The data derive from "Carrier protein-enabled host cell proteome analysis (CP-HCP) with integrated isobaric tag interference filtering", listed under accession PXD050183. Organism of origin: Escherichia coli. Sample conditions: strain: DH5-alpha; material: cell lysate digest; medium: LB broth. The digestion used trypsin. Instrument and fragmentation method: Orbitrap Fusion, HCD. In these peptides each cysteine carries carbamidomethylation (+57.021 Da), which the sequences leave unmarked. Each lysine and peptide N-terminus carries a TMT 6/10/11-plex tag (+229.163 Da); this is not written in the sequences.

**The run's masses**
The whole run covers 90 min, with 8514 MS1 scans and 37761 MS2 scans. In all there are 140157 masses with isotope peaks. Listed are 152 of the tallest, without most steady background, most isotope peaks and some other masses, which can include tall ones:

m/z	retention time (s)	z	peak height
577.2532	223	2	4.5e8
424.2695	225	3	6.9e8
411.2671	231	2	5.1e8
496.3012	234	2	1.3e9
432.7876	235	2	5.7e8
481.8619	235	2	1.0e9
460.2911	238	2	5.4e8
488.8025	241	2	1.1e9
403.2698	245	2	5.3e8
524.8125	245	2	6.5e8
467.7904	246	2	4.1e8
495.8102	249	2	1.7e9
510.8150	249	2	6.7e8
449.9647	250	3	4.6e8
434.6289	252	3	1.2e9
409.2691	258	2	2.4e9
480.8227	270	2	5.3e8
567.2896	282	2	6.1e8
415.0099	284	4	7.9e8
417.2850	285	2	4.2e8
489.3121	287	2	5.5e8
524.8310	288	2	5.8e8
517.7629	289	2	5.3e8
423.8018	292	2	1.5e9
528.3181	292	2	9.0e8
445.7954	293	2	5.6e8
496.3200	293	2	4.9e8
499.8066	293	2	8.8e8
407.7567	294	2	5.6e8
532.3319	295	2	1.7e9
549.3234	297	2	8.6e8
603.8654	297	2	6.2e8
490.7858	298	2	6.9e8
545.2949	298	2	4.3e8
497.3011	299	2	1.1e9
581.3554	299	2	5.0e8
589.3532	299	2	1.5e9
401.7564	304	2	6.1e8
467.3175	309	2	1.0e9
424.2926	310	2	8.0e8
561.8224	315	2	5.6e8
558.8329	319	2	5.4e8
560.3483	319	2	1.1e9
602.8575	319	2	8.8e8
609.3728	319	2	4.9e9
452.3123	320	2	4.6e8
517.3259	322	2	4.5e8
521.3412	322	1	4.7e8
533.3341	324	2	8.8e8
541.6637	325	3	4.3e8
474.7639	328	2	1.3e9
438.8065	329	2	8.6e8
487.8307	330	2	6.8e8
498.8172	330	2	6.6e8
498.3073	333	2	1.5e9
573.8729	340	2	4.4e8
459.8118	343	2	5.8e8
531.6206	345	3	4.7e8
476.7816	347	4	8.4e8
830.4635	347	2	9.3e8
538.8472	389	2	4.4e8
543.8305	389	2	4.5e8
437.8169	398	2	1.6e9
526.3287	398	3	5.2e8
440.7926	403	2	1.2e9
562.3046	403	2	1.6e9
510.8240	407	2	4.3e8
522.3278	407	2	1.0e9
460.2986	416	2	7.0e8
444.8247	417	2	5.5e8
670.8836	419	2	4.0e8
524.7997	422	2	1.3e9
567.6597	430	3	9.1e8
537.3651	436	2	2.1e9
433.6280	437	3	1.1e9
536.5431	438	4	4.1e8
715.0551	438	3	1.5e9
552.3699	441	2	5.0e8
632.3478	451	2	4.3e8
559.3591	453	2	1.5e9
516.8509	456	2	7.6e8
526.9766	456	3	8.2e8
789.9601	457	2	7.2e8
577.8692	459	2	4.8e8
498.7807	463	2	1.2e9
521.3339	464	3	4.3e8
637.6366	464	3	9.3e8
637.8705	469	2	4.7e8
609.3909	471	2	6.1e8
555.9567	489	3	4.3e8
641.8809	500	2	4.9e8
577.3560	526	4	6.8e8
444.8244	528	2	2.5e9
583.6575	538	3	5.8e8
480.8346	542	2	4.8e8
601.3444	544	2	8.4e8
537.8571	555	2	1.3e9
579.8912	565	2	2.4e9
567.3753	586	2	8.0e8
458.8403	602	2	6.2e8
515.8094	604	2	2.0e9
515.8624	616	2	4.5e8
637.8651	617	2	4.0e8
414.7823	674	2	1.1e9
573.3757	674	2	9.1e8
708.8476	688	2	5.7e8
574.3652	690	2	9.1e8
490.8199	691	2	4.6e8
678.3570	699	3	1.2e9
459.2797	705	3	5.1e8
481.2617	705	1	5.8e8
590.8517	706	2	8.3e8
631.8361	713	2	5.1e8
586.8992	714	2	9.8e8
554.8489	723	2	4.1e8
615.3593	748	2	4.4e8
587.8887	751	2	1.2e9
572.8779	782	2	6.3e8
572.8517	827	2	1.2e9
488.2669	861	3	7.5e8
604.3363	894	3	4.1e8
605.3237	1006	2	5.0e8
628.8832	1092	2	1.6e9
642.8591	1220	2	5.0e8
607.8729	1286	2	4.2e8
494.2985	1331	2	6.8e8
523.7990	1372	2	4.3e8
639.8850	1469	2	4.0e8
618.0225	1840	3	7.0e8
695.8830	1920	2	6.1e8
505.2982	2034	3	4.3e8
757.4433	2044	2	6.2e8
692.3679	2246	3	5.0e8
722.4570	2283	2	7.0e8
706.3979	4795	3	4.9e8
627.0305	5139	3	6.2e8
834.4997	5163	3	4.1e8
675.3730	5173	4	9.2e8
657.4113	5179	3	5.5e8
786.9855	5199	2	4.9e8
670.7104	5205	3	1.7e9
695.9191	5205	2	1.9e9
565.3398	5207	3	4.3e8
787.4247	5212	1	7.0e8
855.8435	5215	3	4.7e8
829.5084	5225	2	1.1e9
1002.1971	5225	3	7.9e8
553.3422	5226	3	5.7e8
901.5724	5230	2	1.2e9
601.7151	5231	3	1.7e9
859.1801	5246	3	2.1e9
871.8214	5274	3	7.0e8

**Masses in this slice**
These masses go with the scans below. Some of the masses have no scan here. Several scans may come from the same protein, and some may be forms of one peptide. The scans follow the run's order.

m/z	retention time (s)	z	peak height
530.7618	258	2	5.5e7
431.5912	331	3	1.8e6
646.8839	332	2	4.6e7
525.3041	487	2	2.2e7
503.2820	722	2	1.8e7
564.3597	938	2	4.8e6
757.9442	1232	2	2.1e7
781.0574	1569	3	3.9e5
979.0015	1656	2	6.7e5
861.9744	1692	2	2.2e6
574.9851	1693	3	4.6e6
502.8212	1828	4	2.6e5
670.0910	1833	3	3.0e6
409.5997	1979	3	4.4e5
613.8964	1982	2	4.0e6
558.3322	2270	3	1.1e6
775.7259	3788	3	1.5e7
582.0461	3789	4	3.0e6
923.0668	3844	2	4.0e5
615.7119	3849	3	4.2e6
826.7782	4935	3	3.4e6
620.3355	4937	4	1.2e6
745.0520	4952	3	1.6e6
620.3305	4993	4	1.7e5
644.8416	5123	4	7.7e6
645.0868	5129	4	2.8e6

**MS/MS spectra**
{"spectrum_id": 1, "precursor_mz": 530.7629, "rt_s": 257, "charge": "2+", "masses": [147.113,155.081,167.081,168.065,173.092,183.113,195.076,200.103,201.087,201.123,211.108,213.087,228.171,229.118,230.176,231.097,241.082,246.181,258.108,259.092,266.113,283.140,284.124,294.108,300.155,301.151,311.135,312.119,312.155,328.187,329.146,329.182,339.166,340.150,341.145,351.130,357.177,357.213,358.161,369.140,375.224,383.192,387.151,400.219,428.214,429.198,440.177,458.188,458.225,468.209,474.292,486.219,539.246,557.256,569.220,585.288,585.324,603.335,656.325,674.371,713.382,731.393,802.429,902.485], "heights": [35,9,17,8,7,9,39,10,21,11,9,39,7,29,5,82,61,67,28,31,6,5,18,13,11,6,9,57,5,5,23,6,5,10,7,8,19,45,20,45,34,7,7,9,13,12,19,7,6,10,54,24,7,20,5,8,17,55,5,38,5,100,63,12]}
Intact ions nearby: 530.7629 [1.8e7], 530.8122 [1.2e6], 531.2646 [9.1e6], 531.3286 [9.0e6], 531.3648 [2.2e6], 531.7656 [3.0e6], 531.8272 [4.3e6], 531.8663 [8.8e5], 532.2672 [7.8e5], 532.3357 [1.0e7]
Peaks accounted for: no ion series assigned
Potential peptides: no reliable match

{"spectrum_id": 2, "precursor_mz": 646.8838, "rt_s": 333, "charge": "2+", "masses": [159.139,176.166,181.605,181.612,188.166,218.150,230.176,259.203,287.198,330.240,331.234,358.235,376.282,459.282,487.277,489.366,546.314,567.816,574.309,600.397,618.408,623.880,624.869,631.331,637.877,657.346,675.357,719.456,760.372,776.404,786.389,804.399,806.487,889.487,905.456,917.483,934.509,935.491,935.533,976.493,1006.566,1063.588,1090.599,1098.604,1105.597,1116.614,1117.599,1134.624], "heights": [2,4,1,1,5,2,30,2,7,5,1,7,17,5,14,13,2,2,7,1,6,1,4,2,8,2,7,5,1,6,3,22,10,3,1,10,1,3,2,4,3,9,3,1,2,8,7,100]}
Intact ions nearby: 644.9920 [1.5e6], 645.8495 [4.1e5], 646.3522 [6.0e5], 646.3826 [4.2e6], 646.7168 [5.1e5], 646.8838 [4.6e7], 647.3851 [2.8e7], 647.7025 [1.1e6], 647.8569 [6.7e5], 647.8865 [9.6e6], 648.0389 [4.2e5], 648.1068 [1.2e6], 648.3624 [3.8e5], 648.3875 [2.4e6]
Peaks accounted for:
* 376.282 = y1
* 489.366 = y2
* 618.408 = y3
* 719.456 = y4
* 806.487 = y5
* 935.533 = y6
* 1006.566 = y7
* 287.198 = b1
* 358.235 = b2
* 487.277 = b3
* 574.309 = b4
* 675.357 = b5
* 804.399 = b6
* 917.483 = b7
* 600.397 = y3-18
* 657.346 = b5-18
* 786.389 = b6-18
* 259.203 = a1
* 330.240 = a2
* 459.282 = a3
* 546.314 = a4
* 776.404 = a6
* 889.487 = a7
* 637.877 = precursor-18^2
Potential peptides:
  GAESTELK (confidence 99%)
From: D-mannonate oxidoreductase (uxuB, P39160)

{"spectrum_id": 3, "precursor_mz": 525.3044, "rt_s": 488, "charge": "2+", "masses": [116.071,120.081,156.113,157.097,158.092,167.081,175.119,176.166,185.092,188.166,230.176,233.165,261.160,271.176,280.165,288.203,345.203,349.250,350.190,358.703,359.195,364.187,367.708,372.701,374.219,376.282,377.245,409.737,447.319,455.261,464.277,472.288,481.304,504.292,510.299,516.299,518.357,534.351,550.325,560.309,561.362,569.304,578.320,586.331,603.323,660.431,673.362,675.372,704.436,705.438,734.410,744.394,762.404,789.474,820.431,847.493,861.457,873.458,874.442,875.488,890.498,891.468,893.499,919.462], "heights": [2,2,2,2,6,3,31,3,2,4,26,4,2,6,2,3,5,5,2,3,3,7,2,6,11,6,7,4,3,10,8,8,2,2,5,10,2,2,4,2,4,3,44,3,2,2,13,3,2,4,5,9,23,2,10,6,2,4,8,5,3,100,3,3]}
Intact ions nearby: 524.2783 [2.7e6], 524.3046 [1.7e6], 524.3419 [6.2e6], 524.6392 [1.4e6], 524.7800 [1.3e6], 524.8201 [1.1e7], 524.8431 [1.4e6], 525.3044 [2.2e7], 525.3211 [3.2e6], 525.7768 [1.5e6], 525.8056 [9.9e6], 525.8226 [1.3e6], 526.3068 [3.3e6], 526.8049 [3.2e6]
Peaks accounted for:
* 175.119 = y1
* 288.203 = y2
* 472.288 = y4
* 586.331 = y5
* 673.362 = y6
* 377.245 = b1
* 464.277 = b2
* 578.320 = b3
* 675.372 = b4
* 762.404 = b5
* 875.488 = b6
* 158.092 = y1-17
* 271.176 = y2-17
* 455.261 = y4-17
* 569.304 = y5-17
* 560.309 = b3-18
* 744.394 = b5-18
* 349.250 = a1
* 550.325 = a3
* 734.410 = a5
* 847.493 = a6
* 516.299 = precursor-18^2
* 157.097 = internal PS-28
* 167.081 = internal PS-18
* 185.092 = internal PS
* 120.081 = imm F
Potential peptides:
  FSNPSLR (confidence 95%)
From: D-mannonate oxidoreductase (uxuB, P39160)

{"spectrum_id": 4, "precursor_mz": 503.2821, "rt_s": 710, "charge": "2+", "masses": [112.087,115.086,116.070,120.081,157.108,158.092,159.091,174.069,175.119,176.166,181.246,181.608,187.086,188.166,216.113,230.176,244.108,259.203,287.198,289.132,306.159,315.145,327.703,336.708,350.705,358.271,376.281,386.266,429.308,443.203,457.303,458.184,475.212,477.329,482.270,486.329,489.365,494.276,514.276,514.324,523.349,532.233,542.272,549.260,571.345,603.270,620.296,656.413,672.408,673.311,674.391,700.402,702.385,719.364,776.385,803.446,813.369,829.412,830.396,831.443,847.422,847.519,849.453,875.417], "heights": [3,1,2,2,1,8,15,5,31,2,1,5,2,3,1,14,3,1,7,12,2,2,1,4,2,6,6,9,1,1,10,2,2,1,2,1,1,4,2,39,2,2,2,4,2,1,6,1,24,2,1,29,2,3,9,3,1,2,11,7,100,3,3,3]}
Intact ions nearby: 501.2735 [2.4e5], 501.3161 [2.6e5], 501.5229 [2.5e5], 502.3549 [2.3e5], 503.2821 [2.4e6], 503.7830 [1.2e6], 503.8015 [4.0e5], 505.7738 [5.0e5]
Peaks accounted for:
* 175.119 = y1
* 306.159 = y2
* 549.260 = y4
* 620.296 = y5
* 719.364 = y6
* 386.266 = b2
* 457.303 = b3
* 514.324 = b4
* 700.402 = b5
* 831.443 = b6
* 157.108 = y1-18
* 158.092 = y1-17
* 289.132 = y2-17
* 475.212 = y3-17
* 532.233 = y4-17
* 603.270 = y5-17
* 358.271 = a2
* 429.308 = a3
* 486.329 = a4
* 672.408 = a5
* 803.446 = a6
* 494.276 = precursor-18^2
* 216.113 = internal GW-28
* 244.108 = internal GW
* 315.145 = internal AGW
* 112.087 = imm R-17
* 159.091 = imm W
Potential peptides:
  GVAGWMR (confidence 99%)
From: D-mannonate oxidoreductase (uxuB, P39160) (or a close relative)

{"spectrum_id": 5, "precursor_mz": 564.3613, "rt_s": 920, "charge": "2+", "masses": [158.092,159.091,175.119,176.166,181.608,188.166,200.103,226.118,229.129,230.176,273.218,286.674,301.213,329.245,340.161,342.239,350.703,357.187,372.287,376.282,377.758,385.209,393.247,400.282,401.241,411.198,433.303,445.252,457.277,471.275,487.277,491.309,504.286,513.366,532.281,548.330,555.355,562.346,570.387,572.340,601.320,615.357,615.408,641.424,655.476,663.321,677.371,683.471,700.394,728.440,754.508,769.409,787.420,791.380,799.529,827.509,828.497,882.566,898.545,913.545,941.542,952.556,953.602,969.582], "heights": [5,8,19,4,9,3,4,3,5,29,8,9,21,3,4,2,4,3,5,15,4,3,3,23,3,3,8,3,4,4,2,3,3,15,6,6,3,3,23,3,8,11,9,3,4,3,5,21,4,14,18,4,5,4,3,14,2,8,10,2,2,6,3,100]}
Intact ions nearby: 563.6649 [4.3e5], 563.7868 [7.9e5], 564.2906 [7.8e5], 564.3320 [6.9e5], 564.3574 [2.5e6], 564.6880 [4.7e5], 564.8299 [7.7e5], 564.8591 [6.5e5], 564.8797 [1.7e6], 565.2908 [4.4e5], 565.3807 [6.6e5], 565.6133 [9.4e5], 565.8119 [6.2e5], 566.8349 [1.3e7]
Peaks accounted for:
* 175.119 = y1
* 445.252 = y4
* 615.357 = y6
* 728.440 = y7
* 827.509 = y8
* 301.213 = b1
* 400.282 = b2
* 513.366 = b3
* 570.387 = b4
* 683.471 = b5
* 754.508 = b6
* 882.566 = b7
* 953.602 = b8
* 158.092 = y1-17
* 229.129 = y2-17
* 357.187 = y3-17
* 273.218 = a1
* 372.287 = a2
* 655.476 = a5
* 555.355 = precursor-18^2
Potential peptides:
  AVLGLAQAR (confidence 99%)
From: D-mannonate oxidoreductase (uxuB, P39160)

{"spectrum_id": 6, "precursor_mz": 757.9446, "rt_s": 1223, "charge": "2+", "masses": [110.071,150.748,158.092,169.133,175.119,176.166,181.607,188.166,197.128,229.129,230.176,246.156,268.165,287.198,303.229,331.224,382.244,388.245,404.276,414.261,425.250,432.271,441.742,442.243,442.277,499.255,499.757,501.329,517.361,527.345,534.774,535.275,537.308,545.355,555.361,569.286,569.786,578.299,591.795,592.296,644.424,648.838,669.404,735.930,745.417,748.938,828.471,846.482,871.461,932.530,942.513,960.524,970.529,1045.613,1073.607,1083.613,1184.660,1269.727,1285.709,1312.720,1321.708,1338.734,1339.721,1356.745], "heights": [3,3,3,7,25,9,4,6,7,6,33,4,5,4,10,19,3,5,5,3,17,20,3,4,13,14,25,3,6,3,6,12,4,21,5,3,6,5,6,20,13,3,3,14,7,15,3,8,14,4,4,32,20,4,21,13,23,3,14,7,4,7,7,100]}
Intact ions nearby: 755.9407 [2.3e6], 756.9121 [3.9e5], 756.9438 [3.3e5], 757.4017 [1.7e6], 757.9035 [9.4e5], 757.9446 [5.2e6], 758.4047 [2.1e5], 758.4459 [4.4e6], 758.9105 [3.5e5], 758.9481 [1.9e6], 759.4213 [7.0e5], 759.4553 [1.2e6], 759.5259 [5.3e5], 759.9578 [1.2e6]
Peaks accounted for:
* 175.119 = y1
* 246.156 = y2
* 442.277 = y4
* 555.361 = y5
* 669.404 = y6
* 871.461 = y8
* 970.529 = y9
* 1083.613 = y10
* 1184.660 = y11
* 644.424 = b4
* 846.482 = b6
* 960.524 = b7
* 1073.607 = b8
* 1269.727 = b10
* 158.092 = y1-17
* 229.129 = y2-17
* 425.250 = y4-17
* 828.471 = b6-18
* 942.513 = b7-18
* 932.530 = a7
* 1045.613 = a8
* 748.938 = precursor-18^2
* 169.133 = internal PV-28
* 197.128 = internal PV
* 268.165 = internal PVA
Potential peptides:
  TTIVDSNLPVAR (confidence 99%)
From: D-mannonate oxidoreductase (uxuB, P39160)

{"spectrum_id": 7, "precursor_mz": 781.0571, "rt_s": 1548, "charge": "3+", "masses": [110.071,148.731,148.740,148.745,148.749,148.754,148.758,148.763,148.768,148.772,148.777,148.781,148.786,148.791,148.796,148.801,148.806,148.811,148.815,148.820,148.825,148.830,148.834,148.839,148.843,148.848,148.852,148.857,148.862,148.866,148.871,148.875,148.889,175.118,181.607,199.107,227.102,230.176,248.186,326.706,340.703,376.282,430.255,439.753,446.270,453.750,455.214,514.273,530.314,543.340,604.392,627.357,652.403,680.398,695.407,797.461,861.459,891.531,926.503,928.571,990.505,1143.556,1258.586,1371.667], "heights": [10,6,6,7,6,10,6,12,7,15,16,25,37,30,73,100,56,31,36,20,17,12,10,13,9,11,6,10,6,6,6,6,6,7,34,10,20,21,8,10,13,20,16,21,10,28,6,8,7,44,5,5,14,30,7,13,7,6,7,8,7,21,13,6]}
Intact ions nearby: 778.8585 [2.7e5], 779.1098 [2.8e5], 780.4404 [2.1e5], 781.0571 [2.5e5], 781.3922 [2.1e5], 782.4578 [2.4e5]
Peaks accounted for:
* 175.118 = y1
* 861.459 = y8
* 990.505 = y9
* 430.255 = b2
* 543.340 = b3
* 680.398 = b4
* 340.703 = b4^2
* 453.750 = b6^2
* 514.273 = y5-64
* 627.357 = y6-64
* 1258.586 = y12-64
* 652.403 = a4
* 110.071 = imm H
Potential peptides:
  EALHPEIDGCEGILNAM[+15.9949]AR (confidence 70%)
  other (confidence 30%)
From: D-mannonate oxidoreductase (uxuB, P39160), if the peptide is right

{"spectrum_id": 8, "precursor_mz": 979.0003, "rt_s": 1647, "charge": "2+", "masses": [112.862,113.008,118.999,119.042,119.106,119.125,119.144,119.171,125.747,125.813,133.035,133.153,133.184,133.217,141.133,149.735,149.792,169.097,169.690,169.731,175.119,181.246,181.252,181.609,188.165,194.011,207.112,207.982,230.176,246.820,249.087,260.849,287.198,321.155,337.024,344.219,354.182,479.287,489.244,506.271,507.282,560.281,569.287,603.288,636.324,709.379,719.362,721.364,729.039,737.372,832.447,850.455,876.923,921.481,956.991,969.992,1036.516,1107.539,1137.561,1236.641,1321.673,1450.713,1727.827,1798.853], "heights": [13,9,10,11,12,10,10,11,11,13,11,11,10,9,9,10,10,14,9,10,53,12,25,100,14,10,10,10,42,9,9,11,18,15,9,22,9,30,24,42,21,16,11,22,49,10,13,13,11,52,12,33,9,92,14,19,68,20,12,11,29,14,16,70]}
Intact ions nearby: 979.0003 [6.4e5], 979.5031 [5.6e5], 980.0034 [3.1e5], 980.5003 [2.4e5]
Peaks accounted for:
* 175.119 = y1
* 506.271 = y4
* 721.364 = y6
* 1107.539 = y10
* 1321.673 = y12
* 1450.713 = y13
* 344.219 = b2
* 507.282 = b3
* 636.324 = b4
* 737.372 = b5
* 850.455 = b6
* 921.481 = b7
* 1036.516 = b8
* 1137.561 = b9
* 1236.641 = b10
* 321.155 = y2-17
* 489.244 = y4-17
* 603.288 = y5-17
* 719.362 = b5-18
* 832.447 = b6-18
* 479.287 = a3
* 969.992 = precursor-18^2
* 169.097 = internal PA
Potential peptides:
  GGYETIADTVTNPAYR (confidence 99%)
From: D-mannonate oxidoreductase (uxuB, P39160)

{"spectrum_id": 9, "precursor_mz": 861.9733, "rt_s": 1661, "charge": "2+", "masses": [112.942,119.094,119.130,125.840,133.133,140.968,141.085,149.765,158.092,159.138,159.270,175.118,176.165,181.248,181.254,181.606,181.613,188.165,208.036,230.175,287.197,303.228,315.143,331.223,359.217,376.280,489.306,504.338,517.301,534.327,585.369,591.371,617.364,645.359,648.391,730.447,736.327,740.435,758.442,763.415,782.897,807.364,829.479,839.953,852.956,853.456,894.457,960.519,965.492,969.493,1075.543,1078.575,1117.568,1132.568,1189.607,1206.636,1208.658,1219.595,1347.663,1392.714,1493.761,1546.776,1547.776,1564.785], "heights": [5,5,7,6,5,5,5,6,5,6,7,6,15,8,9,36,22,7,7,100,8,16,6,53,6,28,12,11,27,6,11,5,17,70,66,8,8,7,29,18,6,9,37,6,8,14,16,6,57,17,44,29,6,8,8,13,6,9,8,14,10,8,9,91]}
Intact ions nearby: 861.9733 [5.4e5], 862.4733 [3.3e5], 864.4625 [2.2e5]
Peaks accounted for:
* 376.280 = y1
* 504.338 = y2
* 591.371 = y3
* 648.391 = y4
* 763.415 = y5
* 894.457 = y6
* 965.492 = y7
* 1078.575 = y8
* 1206.636 = y9
* 1392.714 = y10
* 331.223 = b1
* 517.301 = b2
* 645.359 = b3
* 758.442 = b4
* 829.479 = b5
* 960.519 = b6
* 1075.543 = b7
* 1132.568 = b8
* 1219.595 = b9
* 1347.663 = b10
* 1189.607 = y9-17
* 740.435 = b4-18
* 303.228 = a1
* 489.306 = a2
* 617.364 = a3
* 730.447 = a4
* 852.956 = precursor-18^2
* 853.456 = precursor-17^2
* 315.143 = internal WQ
Potential peptides:
  TWQIAMDGSQK (confidence 99%)
From: D-mannonate oxidoreductase (uxuB, P39160) (or a close relative)

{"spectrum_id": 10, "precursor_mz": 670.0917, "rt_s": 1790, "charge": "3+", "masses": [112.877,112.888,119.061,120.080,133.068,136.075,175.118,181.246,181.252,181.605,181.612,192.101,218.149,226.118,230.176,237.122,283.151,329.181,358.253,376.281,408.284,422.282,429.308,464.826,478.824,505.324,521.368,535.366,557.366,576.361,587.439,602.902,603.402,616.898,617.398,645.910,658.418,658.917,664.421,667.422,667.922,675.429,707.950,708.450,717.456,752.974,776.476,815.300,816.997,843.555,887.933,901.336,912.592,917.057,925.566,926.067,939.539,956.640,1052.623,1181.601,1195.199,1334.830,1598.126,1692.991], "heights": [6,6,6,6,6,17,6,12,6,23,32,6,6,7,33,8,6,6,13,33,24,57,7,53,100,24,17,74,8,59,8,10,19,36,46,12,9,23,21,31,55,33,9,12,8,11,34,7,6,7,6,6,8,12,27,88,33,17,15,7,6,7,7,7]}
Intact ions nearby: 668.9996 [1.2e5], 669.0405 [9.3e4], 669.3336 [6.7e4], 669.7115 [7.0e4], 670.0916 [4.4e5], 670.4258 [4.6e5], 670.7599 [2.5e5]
Peaks accounted for:
* 376.281 = y1
* 505.324 = y2
* 576.361 = y3
* 675.429 = y4
* 776.476 = y5
* 939.539 = y6
* 1052.623 = y7
* 587.439 = b1
* 358.253 = b2^2
* 843.555 = b3
* 422.282 = b3^2
* 956.640 = b4
* 478.824 = b4^2
* 535.366 = b5^2
* 616.898 = b6^2
* 667.422 = b7^2
* 816.997 = b10^2
* 658.418 = b7-18^2
* 658.917 = b7-17^2
* 707.950 = b8-18^2
* 708.450 = b8-17^2
* 664.421 = precursor-17^3
* 136.075 = imm Y
* 617.398 = b6^2+i
Potential peptides:
  KQQLLYTVAEK (confidence 99%)
From: D-mannonate oxidoreductase (uxuB, P39160)

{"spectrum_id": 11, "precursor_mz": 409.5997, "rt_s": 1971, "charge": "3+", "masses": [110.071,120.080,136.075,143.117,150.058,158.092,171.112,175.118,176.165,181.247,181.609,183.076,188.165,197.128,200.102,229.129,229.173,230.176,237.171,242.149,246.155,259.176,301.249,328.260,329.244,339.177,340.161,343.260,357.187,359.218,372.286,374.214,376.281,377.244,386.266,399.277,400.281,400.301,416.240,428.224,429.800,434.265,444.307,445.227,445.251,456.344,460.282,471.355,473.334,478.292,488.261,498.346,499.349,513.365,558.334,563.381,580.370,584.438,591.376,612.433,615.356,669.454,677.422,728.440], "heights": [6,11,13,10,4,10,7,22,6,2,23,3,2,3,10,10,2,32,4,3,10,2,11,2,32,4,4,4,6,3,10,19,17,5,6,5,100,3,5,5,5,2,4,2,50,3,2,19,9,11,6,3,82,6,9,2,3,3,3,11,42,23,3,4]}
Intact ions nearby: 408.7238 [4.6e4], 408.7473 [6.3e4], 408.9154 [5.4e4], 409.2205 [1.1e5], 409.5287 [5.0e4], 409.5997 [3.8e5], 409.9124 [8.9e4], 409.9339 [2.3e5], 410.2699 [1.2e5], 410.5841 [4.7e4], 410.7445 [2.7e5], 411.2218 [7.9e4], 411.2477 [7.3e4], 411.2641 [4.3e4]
Against scan 5, the neutral mass is about 99.07 Da heavier. Shared peaks include scan 5's y1, y4, y6 and y7. Shifted by that mass: scan 5's b3 to 612.433 (b4 here), b4 to 669.454 (b5 here).
Peaks accounted for:
* 175.118 = y1
* 246.155 = y2
* 374.214 = y3
* 445.251 = y4
* 558.334 = y5
* 615.356 = y6
* 728.440 = y7
* 612.433 = b4
* 669.454 = b5
* 158.092 = y1-17
* 229.129 = y2-17
* 357.187 = y3-17
* 428.224 = y4-17
* 143.117 = internal AV-28
* 171.112 = internal AV
* 200.102 = internal AQ
* 242.149 = internal GLA
Potential peptides:
  VAVLGLAQAR (confidence 99%)
From: D-mannonate oxidoreductase (uxuB, P39160)

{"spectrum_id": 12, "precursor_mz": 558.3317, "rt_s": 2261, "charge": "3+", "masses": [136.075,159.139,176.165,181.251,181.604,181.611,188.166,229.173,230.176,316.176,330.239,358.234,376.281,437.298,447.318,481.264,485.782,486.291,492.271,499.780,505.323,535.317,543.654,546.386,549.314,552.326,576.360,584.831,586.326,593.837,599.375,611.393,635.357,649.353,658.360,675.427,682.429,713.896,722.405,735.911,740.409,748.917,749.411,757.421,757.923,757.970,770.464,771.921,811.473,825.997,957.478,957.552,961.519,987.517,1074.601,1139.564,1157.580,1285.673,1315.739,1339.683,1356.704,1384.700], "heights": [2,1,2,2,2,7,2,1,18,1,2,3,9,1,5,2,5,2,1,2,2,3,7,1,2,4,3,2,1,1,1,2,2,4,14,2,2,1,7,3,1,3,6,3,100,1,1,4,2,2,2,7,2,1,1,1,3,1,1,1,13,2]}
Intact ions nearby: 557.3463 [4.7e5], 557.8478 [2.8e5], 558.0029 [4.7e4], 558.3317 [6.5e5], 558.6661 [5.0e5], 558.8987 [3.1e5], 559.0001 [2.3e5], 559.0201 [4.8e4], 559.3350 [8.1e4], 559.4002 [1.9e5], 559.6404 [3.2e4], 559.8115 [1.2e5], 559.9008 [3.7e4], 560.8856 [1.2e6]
Peaks accounted for: no ion series assigned
Potential peptides: not identified

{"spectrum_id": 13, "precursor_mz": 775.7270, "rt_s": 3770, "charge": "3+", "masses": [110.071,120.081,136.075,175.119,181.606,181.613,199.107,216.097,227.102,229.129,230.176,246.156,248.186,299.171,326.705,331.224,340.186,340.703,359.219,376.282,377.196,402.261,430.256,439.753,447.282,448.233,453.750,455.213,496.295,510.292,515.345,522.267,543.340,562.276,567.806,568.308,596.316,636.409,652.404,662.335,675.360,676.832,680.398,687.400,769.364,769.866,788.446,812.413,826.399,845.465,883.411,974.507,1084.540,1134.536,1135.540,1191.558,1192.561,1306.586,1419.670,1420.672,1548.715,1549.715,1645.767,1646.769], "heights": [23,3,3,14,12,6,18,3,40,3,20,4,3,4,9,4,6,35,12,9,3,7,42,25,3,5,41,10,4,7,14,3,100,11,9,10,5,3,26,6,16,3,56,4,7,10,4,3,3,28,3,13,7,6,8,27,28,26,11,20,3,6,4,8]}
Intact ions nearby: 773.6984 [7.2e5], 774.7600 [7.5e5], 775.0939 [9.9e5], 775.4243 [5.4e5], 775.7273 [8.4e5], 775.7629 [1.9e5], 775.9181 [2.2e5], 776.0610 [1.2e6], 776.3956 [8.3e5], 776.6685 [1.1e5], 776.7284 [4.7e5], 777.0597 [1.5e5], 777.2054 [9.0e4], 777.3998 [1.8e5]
Peaks accounted for:
* 175.119 = y1
* 246.156 = y2
* 377.196 = y3
* 448.233 = y4
* 562.276 = y5
* 675.360 = y6
* 788.446 = y7
* 845.465 = y8
* 974.507 = y9
* 1134.536 = y10
* 1191.558 = y11
* 1306.586 = y12
* 1419.670 = y13
* 1548.715 = y14
* 1645.767 = y15
* 430.256 = b2
* 543.340 = b3
* 680.398 = b4
* 340.703 = b4^2
* 453.750 = b6^2
* 510.292 = b7^2
* 567.806 = b8^2
* 596.316 = b9^2
* 769.364 = b12^2
* 229.129 = y2-17
* 883.411 = y16-17^2
* 402.261 = a2
* 515.345 = a3
* 199.107 = internal PE-28
* 227.102 = internal PE
* 299.171 = internal LNA
* 340.186 = internal PEI
* 455.213 = internal PEID
* 110.071 = imm H
* 568.308 = b8^2+i
* 769.866 = b12^2+i
* 1135.540 = y10+i
* 1192.561 = y11+i
Potential peptides:
  EALHPEIDGCEGILNAMAR (confidence 99%)
From: D-mannonate oxidoreductase (uxuB, P39160)

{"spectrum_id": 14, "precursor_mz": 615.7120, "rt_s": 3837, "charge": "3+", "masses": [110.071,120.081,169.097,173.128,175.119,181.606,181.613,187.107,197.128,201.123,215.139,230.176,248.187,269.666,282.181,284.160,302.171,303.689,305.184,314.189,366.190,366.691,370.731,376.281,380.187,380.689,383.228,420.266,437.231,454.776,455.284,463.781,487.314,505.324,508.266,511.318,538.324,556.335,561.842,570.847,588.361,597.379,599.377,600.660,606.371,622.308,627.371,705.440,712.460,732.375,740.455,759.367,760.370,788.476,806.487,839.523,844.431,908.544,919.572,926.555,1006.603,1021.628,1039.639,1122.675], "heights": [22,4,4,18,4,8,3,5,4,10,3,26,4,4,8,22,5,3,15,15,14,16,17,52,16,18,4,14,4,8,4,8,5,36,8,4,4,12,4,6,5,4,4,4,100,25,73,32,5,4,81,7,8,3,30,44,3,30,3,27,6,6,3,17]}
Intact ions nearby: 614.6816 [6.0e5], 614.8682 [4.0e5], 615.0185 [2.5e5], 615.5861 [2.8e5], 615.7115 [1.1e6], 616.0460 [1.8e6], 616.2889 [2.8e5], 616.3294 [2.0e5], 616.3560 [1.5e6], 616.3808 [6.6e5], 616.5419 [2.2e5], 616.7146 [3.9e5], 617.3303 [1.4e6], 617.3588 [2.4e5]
Peaks accounted for:
* 376.281 = y1
* 505.324 = y2
* 606.371 = y3
* 303.689 = y3^2
* 705.440 = y4
* 806.487 = y5
* 919.572 = y6
* 1006.603 = y7
* 455.284 = b2
* 556.335 = b3
* 627.371 = b4
* 740.455 = b5
* 839.523 = b6
* 926.555 = b7
* 1039.639 = b8
* 487.314 = y2-18
* 588.361 = y3-18
* 788.476 = y5-18
* 538.324 = b3-18
* 908.544 = b7-18
* 1021.628 = b8-18
* 1122.675 = b9-18
* 599.377 = a4
* 712.460 = a5
* 169.097 = internal VS-18
* 173.128 = internal SL-28
* 187.107 = internal VS
* 197.128 = internal LT-18
* 201.123 = internal SL
* 215.139 = internal LT
* 284.160 = internal SLT-18
* 302.171 = internal SLT
Potential peptides:
  PQTAIVSLTVTEK (confidence 99%)
From: D-mannonate oxidoreductase (uxuB, P39160)

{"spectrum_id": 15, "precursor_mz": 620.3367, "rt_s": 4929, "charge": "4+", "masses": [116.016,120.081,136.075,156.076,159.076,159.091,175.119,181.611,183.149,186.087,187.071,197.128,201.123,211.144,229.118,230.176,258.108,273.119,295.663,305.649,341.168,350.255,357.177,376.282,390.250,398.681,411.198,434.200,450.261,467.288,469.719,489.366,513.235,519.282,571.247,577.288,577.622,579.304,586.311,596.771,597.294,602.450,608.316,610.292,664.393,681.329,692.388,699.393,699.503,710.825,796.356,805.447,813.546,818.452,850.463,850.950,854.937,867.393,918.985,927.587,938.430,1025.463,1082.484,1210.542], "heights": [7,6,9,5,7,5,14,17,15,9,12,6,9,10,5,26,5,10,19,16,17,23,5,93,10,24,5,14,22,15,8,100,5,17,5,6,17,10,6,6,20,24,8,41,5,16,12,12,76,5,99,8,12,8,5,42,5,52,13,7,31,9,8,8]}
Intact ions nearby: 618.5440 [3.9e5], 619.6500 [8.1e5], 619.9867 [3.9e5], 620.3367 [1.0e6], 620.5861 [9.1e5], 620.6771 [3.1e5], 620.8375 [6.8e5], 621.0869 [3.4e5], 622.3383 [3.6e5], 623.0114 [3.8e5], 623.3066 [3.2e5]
Peaks accounted for:
* 376.282 = y1
* 489.366 = y2
* 602.450 = y3
* 699.503 = y4
* 350.255 = y4^2
* 813.546 = y5
* 927.587 = y6
* 450.261 = b2
* 610.292 = b3
* 681.329 = b4
* 796.356 = b5
* 867.393 = b6
* 938.430 = b7
* 1025.463 = b8
* 1082.484 = b9
* 1210.542 = b10
* 159.076 = internal AS
* 183.149 = internal PL-28
* 186.087 = internal GQ
* 187.071 = internal AD
* 201.123 = internal LD-28
* 211.144 = internal PL
* 229.118 = internal LD
* 258.108 = internal ADA
* 357.177 = internal QLD
* 136.075 = imm Y
Potential peptides:
  GYCADAASGQLDLNNPLIK (confidence 99%)
From: D-mannonate oxidoreductase (uxuB, P39160)

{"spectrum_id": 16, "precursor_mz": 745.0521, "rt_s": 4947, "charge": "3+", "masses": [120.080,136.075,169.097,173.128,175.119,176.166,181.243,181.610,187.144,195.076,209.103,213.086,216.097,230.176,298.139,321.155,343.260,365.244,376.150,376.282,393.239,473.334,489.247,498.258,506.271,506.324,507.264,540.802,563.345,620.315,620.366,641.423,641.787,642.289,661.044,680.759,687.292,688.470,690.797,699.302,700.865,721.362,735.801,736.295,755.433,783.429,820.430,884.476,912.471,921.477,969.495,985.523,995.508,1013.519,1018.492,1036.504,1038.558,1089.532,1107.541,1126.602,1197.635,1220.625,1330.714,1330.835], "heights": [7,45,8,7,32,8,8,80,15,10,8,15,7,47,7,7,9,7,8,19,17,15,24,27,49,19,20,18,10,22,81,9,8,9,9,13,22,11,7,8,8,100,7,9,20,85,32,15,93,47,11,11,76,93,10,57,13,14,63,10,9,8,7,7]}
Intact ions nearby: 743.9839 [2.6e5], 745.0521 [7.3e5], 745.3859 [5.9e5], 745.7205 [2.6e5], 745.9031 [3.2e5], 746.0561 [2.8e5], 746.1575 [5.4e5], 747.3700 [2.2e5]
Against scan 8, this peptide measures about 276.15 Da heavier. Shared peaks include that scan's y1, y4, y6 and y10. Shifted by that mass: that scan's b2 to 620.366 (b4 here), b3 to 783.429 (b5 here), b4 to 912.471 (b6 here), b5 to 1013.519 (b7 here), b6 to 1126.602 (b8 here).
Peaks accounted for:
* 175.119 = y1
* 506.271 = y4
* 620.315 = y5
* 721.362 = y6
* 820.430 = y7
* 921.477 = y8
* 1036.504 = y9
* 1107.541 = y10
* 1220.625 = y11
* 620.366 = b4
* 783.429 = b5
* 912.471 = b6
* 1013.519 = b7
* 1126.602 = b8
* 1197.635 = b9
* 321.155 = y2-17
* 489.247 = y4-17
* 1018.492 = y9-18
* 1089.532 = y10-18
* 995.508 = b7-18
* 755.433 = a5
* 884.476 = a6
* 985.523 = a7
* 169.097 = internal PA
* 216.097 = internal TN
* 136.075 = imm Y
Potential peptides:
  YLGGYETIADTVTNPAYR (confidence 99%)
From: D-mannonate oxidoreductase (uxuB, P39160)

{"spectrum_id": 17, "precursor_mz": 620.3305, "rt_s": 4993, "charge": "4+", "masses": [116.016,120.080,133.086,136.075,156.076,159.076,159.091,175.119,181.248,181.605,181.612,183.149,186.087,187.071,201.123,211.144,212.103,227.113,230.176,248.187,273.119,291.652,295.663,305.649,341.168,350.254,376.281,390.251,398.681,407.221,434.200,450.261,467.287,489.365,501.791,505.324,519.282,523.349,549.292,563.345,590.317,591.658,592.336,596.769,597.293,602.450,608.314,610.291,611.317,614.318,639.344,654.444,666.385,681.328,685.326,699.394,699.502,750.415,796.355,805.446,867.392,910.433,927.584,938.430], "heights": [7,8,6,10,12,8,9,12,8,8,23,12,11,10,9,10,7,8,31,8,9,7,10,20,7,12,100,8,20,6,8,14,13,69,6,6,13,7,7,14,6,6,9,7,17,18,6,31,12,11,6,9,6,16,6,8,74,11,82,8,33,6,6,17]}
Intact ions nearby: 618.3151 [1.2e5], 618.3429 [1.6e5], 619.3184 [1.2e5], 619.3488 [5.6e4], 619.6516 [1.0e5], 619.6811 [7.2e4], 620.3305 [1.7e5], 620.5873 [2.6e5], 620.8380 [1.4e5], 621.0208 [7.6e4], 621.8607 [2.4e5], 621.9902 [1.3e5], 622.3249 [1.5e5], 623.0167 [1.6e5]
Same precursor as scan 15. Recurring here: that scan's b6, b7, y1, y2, y3, y4, y4^2 and y6.
Peaks accounted for:
* 376.281 = y1
* 489.365 = y2
* 602.450 = y3
* 699.502 = y4
* 350.254 = y4^2
* 927.584 = y6
* 450.261 = b2
* 610.291 = b3
* 681.328 = b4
* 796.355 = b5
* 867.392 = b6
* 938.430 = b7
* 910.433 = a7
* 159.076 = internal AS
* 183.149 = internal PL-28
* 186.087 = internal GQ
* 187.071 = internal AD
* 211.144 = internal PL
* 212.103 = internal NP
* 273.119 = internal SGQ
* 136.075 = imm Y
Potential peptides:
  GYCADAASGQLDLNNPLIK (confidence 90%)
From: D-mannonate oxidoreductase (uxuB, P39160)

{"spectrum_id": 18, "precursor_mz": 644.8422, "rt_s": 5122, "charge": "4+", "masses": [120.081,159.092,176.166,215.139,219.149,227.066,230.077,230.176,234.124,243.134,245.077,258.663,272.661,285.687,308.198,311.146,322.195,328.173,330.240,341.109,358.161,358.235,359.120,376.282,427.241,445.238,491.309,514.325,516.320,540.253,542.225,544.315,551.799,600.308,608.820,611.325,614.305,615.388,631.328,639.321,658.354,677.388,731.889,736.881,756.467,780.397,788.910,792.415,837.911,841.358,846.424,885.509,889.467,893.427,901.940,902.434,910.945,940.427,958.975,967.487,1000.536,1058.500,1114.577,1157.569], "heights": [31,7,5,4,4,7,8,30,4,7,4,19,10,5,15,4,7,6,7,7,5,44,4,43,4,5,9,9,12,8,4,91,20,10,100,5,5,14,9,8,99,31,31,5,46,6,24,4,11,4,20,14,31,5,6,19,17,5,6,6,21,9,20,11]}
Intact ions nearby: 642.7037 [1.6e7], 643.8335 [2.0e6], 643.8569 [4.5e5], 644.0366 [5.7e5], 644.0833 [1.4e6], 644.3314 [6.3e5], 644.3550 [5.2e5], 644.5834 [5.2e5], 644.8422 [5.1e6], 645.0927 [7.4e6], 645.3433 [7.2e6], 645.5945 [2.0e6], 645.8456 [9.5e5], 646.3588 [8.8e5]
Peaks accounted for:
* 376.282 = y1
* 491.309 = y2
* 677.388 = y3
* 792.415 = y4
* 889.467 = y5
* 445.238 = y5^2
* 551.799 = y7^2
* 608.820 = y8^2
* 658.354 = y9^2
* 731.889 = y10^2
* 788.910 = y11^2
* 846.424 = y12^2
* 910.945 = y13^2
* 967.487 = y14^2
* 358.235 = b1
* 544.315 = b2
* 756.467 = b4
* 885.509 = b5
* 1000.536 = b6
* 1114.577 = b7
* 600.308 = y8-17^2
* 780.397 = y11-17^2
* 837.911 = y12-17^2
* 901.940 = y13-18^2
* 902.434 = y13-17^2
* 958.975 = y14-17^2
* 330.240 = a1
* 516.320 = a2
* 615.388 = a3
* 215.139 = internal IE-28
* 227.066 = internal ED-18
* 230.077 = internal DN
* 243.134 = internal IE
* 245.077 = internal ED
* 328.173 = internal NGR
* 341.109 = internal EDN-18
* 358.161 = internal IED
* 359.120 = internal EDN
* 427.241 = internal VNGR
* 120.081 = imm F
* 159.092 = imm W
Potential peptides:
  QWVIEDNFVNGRPDWDK (confidence 99%)
From: D-mannonate oxidoreductase (uxuB, P39160)

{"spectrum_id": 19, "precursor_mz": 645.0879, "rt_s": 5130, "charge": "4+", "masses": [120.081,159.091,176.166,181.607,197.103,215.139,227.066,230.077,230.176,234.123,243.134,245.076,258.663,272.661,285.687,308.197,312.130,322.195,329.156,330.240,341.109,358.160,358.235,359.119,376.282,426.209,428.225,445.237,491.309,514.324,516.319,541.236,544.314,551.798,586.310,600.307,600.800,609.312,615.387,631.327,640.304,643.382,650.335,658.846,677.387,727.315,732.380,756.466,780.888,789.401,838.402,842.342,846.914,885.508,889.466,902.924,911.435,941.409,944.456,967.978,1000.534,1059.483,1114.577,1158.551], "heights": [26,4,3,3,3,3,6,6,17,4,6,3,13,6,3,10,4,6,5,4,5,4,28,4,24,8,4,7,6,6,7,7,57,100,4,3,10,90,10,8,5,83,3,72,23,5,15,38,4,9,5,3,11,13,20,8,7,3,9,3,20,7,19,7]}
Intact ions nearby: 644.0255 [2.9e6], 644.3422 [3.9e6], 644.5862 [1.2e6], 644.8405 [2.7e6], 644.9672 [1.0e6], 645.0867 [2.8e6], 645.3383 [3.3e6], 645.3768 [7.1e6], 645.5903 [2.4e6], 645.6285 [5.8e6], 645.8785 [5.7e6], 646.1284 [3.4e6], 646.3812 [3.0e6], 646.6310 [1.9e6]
Relative to scan 18, the neutral mass is about 0.98 Da heavier. The peaks in common include scan 18's b6, b7, y1, y2, y3, y5, y5^2 and y7^2. Shifted by that mass, divided by the ion's charge: scan 18's y8^2 to 609.312, y9^2 to 658.846, y10^2 to 732.380, y11^2 to 789.401, y12^2 to 846.914.
Peaks accounted for:
* 376.282 = y1
* 491.309 = y2
* 677.387 = y3
* 889.466 = y5
* 445.237 = y5^2
* 551.798 = y7^2
* 609.312 = y8^2
* 658.846 = y9^2
* 732.380 = y10^2
* 789.401 = y11^2
* 846.914 = y12^2
* 911.435 = y13^2
* 967.978 = y14^2
* 358.235 = b1
* 544.314 = b2
* 643.382 = b3
* 756.466 = b4
* 885.508 = b5
* 1000.534 = b6
* 1114.577 = b7
* 600.307 = y8-18^2
* 600.800 = y8-17^2
* 650.335 = y9-17^2
* 780.888 = y11-17^2
* 838.402 = y12-17^2
* 902.924 = y13-17^2
* 330.240 = a1
* 516.319 = a2
* 615.387 = a3
* 215.139 = internal IE-28
* 227.066 = internal ED-18
* 230.077 = internal DN
* 243.134 = internal IE
* 245.076 = internal ED
* 329.156 = internal N[+0.9840]GR
* 341.109 = internal EDN-18
* 358.160 = internal IED
* 359.119 = internal EDN
* 426.209 = internal N[+0.9840]GRP
* 428.225 = internal VN[+0.9840]GR
* 120.081 = imm F
* 159.091 = imm W
Potential peptides:
  QWVIEDNFVN[+0.9840]GRPDWDK (confidence 99%)
From: D-mannonate oxidoreductase (uxuB, P39160)

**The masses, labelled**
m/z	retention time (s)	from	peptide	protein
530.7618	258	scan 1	not assigned	-
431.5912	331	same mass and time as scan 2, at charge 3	GAESTELK	uxuB
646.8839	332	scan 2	GAESTELK	uxuB
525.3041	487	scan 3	FSNPSLR	uxuB
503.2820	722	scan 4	GVAGWMR	uxuB (or a close relative)
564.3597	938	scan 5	AVLGLAQAR	uxuB
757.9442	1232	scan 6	TTIVDSNLPVAR	uxuB
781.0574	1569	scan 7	EALHPEIDGCEGILNAM[+15.9949]AR (uncertain)	uxuB, if the peptide is right
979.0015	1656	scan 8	GGYETIADTVTNPAYR	uxuB
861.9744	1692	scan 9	TWQIAMDGSQK	uxuB (or a close relative)
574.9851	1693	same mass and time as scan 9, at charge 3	TWQIAMDGSQK	uxuB (or a close relative)
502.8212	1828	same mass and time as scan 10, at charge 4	KQQLLYTVAEK	uxuB
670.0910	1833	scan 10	KQQLLYTVAEK	uxuB
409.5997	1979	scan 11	VAVLGLAQAR	uxuB
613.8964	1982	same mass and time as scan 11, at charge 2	VAVLGLAQAR	uxuB
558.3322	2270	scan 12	not assigned	-
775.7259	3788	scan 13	EALHPEIDGCEGILNAMAR	uxuB
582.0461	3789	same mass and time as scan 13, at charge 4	EALHPEIDGCEGILNAMAR	uxuB
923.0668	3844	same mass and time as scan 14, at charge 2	PQTAIVSLTVTEK	uxuB
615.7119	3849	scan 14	PQTAIVSLTVTEK	uxuB
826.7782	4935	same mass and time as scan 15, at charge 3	GYCADAASGQLDLNNPLIK	uxuB
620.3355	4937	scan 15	GYCADAASGQLDLNNPLIK	uxuB
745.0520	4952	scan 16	YLGGYETIADTVTNPAYR	uxuB
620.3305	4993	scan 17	GYCADAASGQLDLNNPLIK	uxuB
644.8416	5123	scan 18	QWVIEDNFVNGRPDWDK	uxuB
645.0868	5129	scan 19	QWVIEDNFVN[+0.9840]GRPDWDK	uxuB

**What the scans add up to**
- Scans 2, 3, 4, 5, 6, 8, 9, 10, 11, 13, 14, 15, 16, 17, 18 and 19: 14 peptides of D-mannonate oxidoreductase (uxuB, P39160). These scans cover residues 2-13, 74-92, 99-149, 197-206, 259-275, 307-324, 358-364, 367-377 and 402-408 of its 486 residues. 2 of the peptides could also come from a close relative. Scan 7 may belong here too.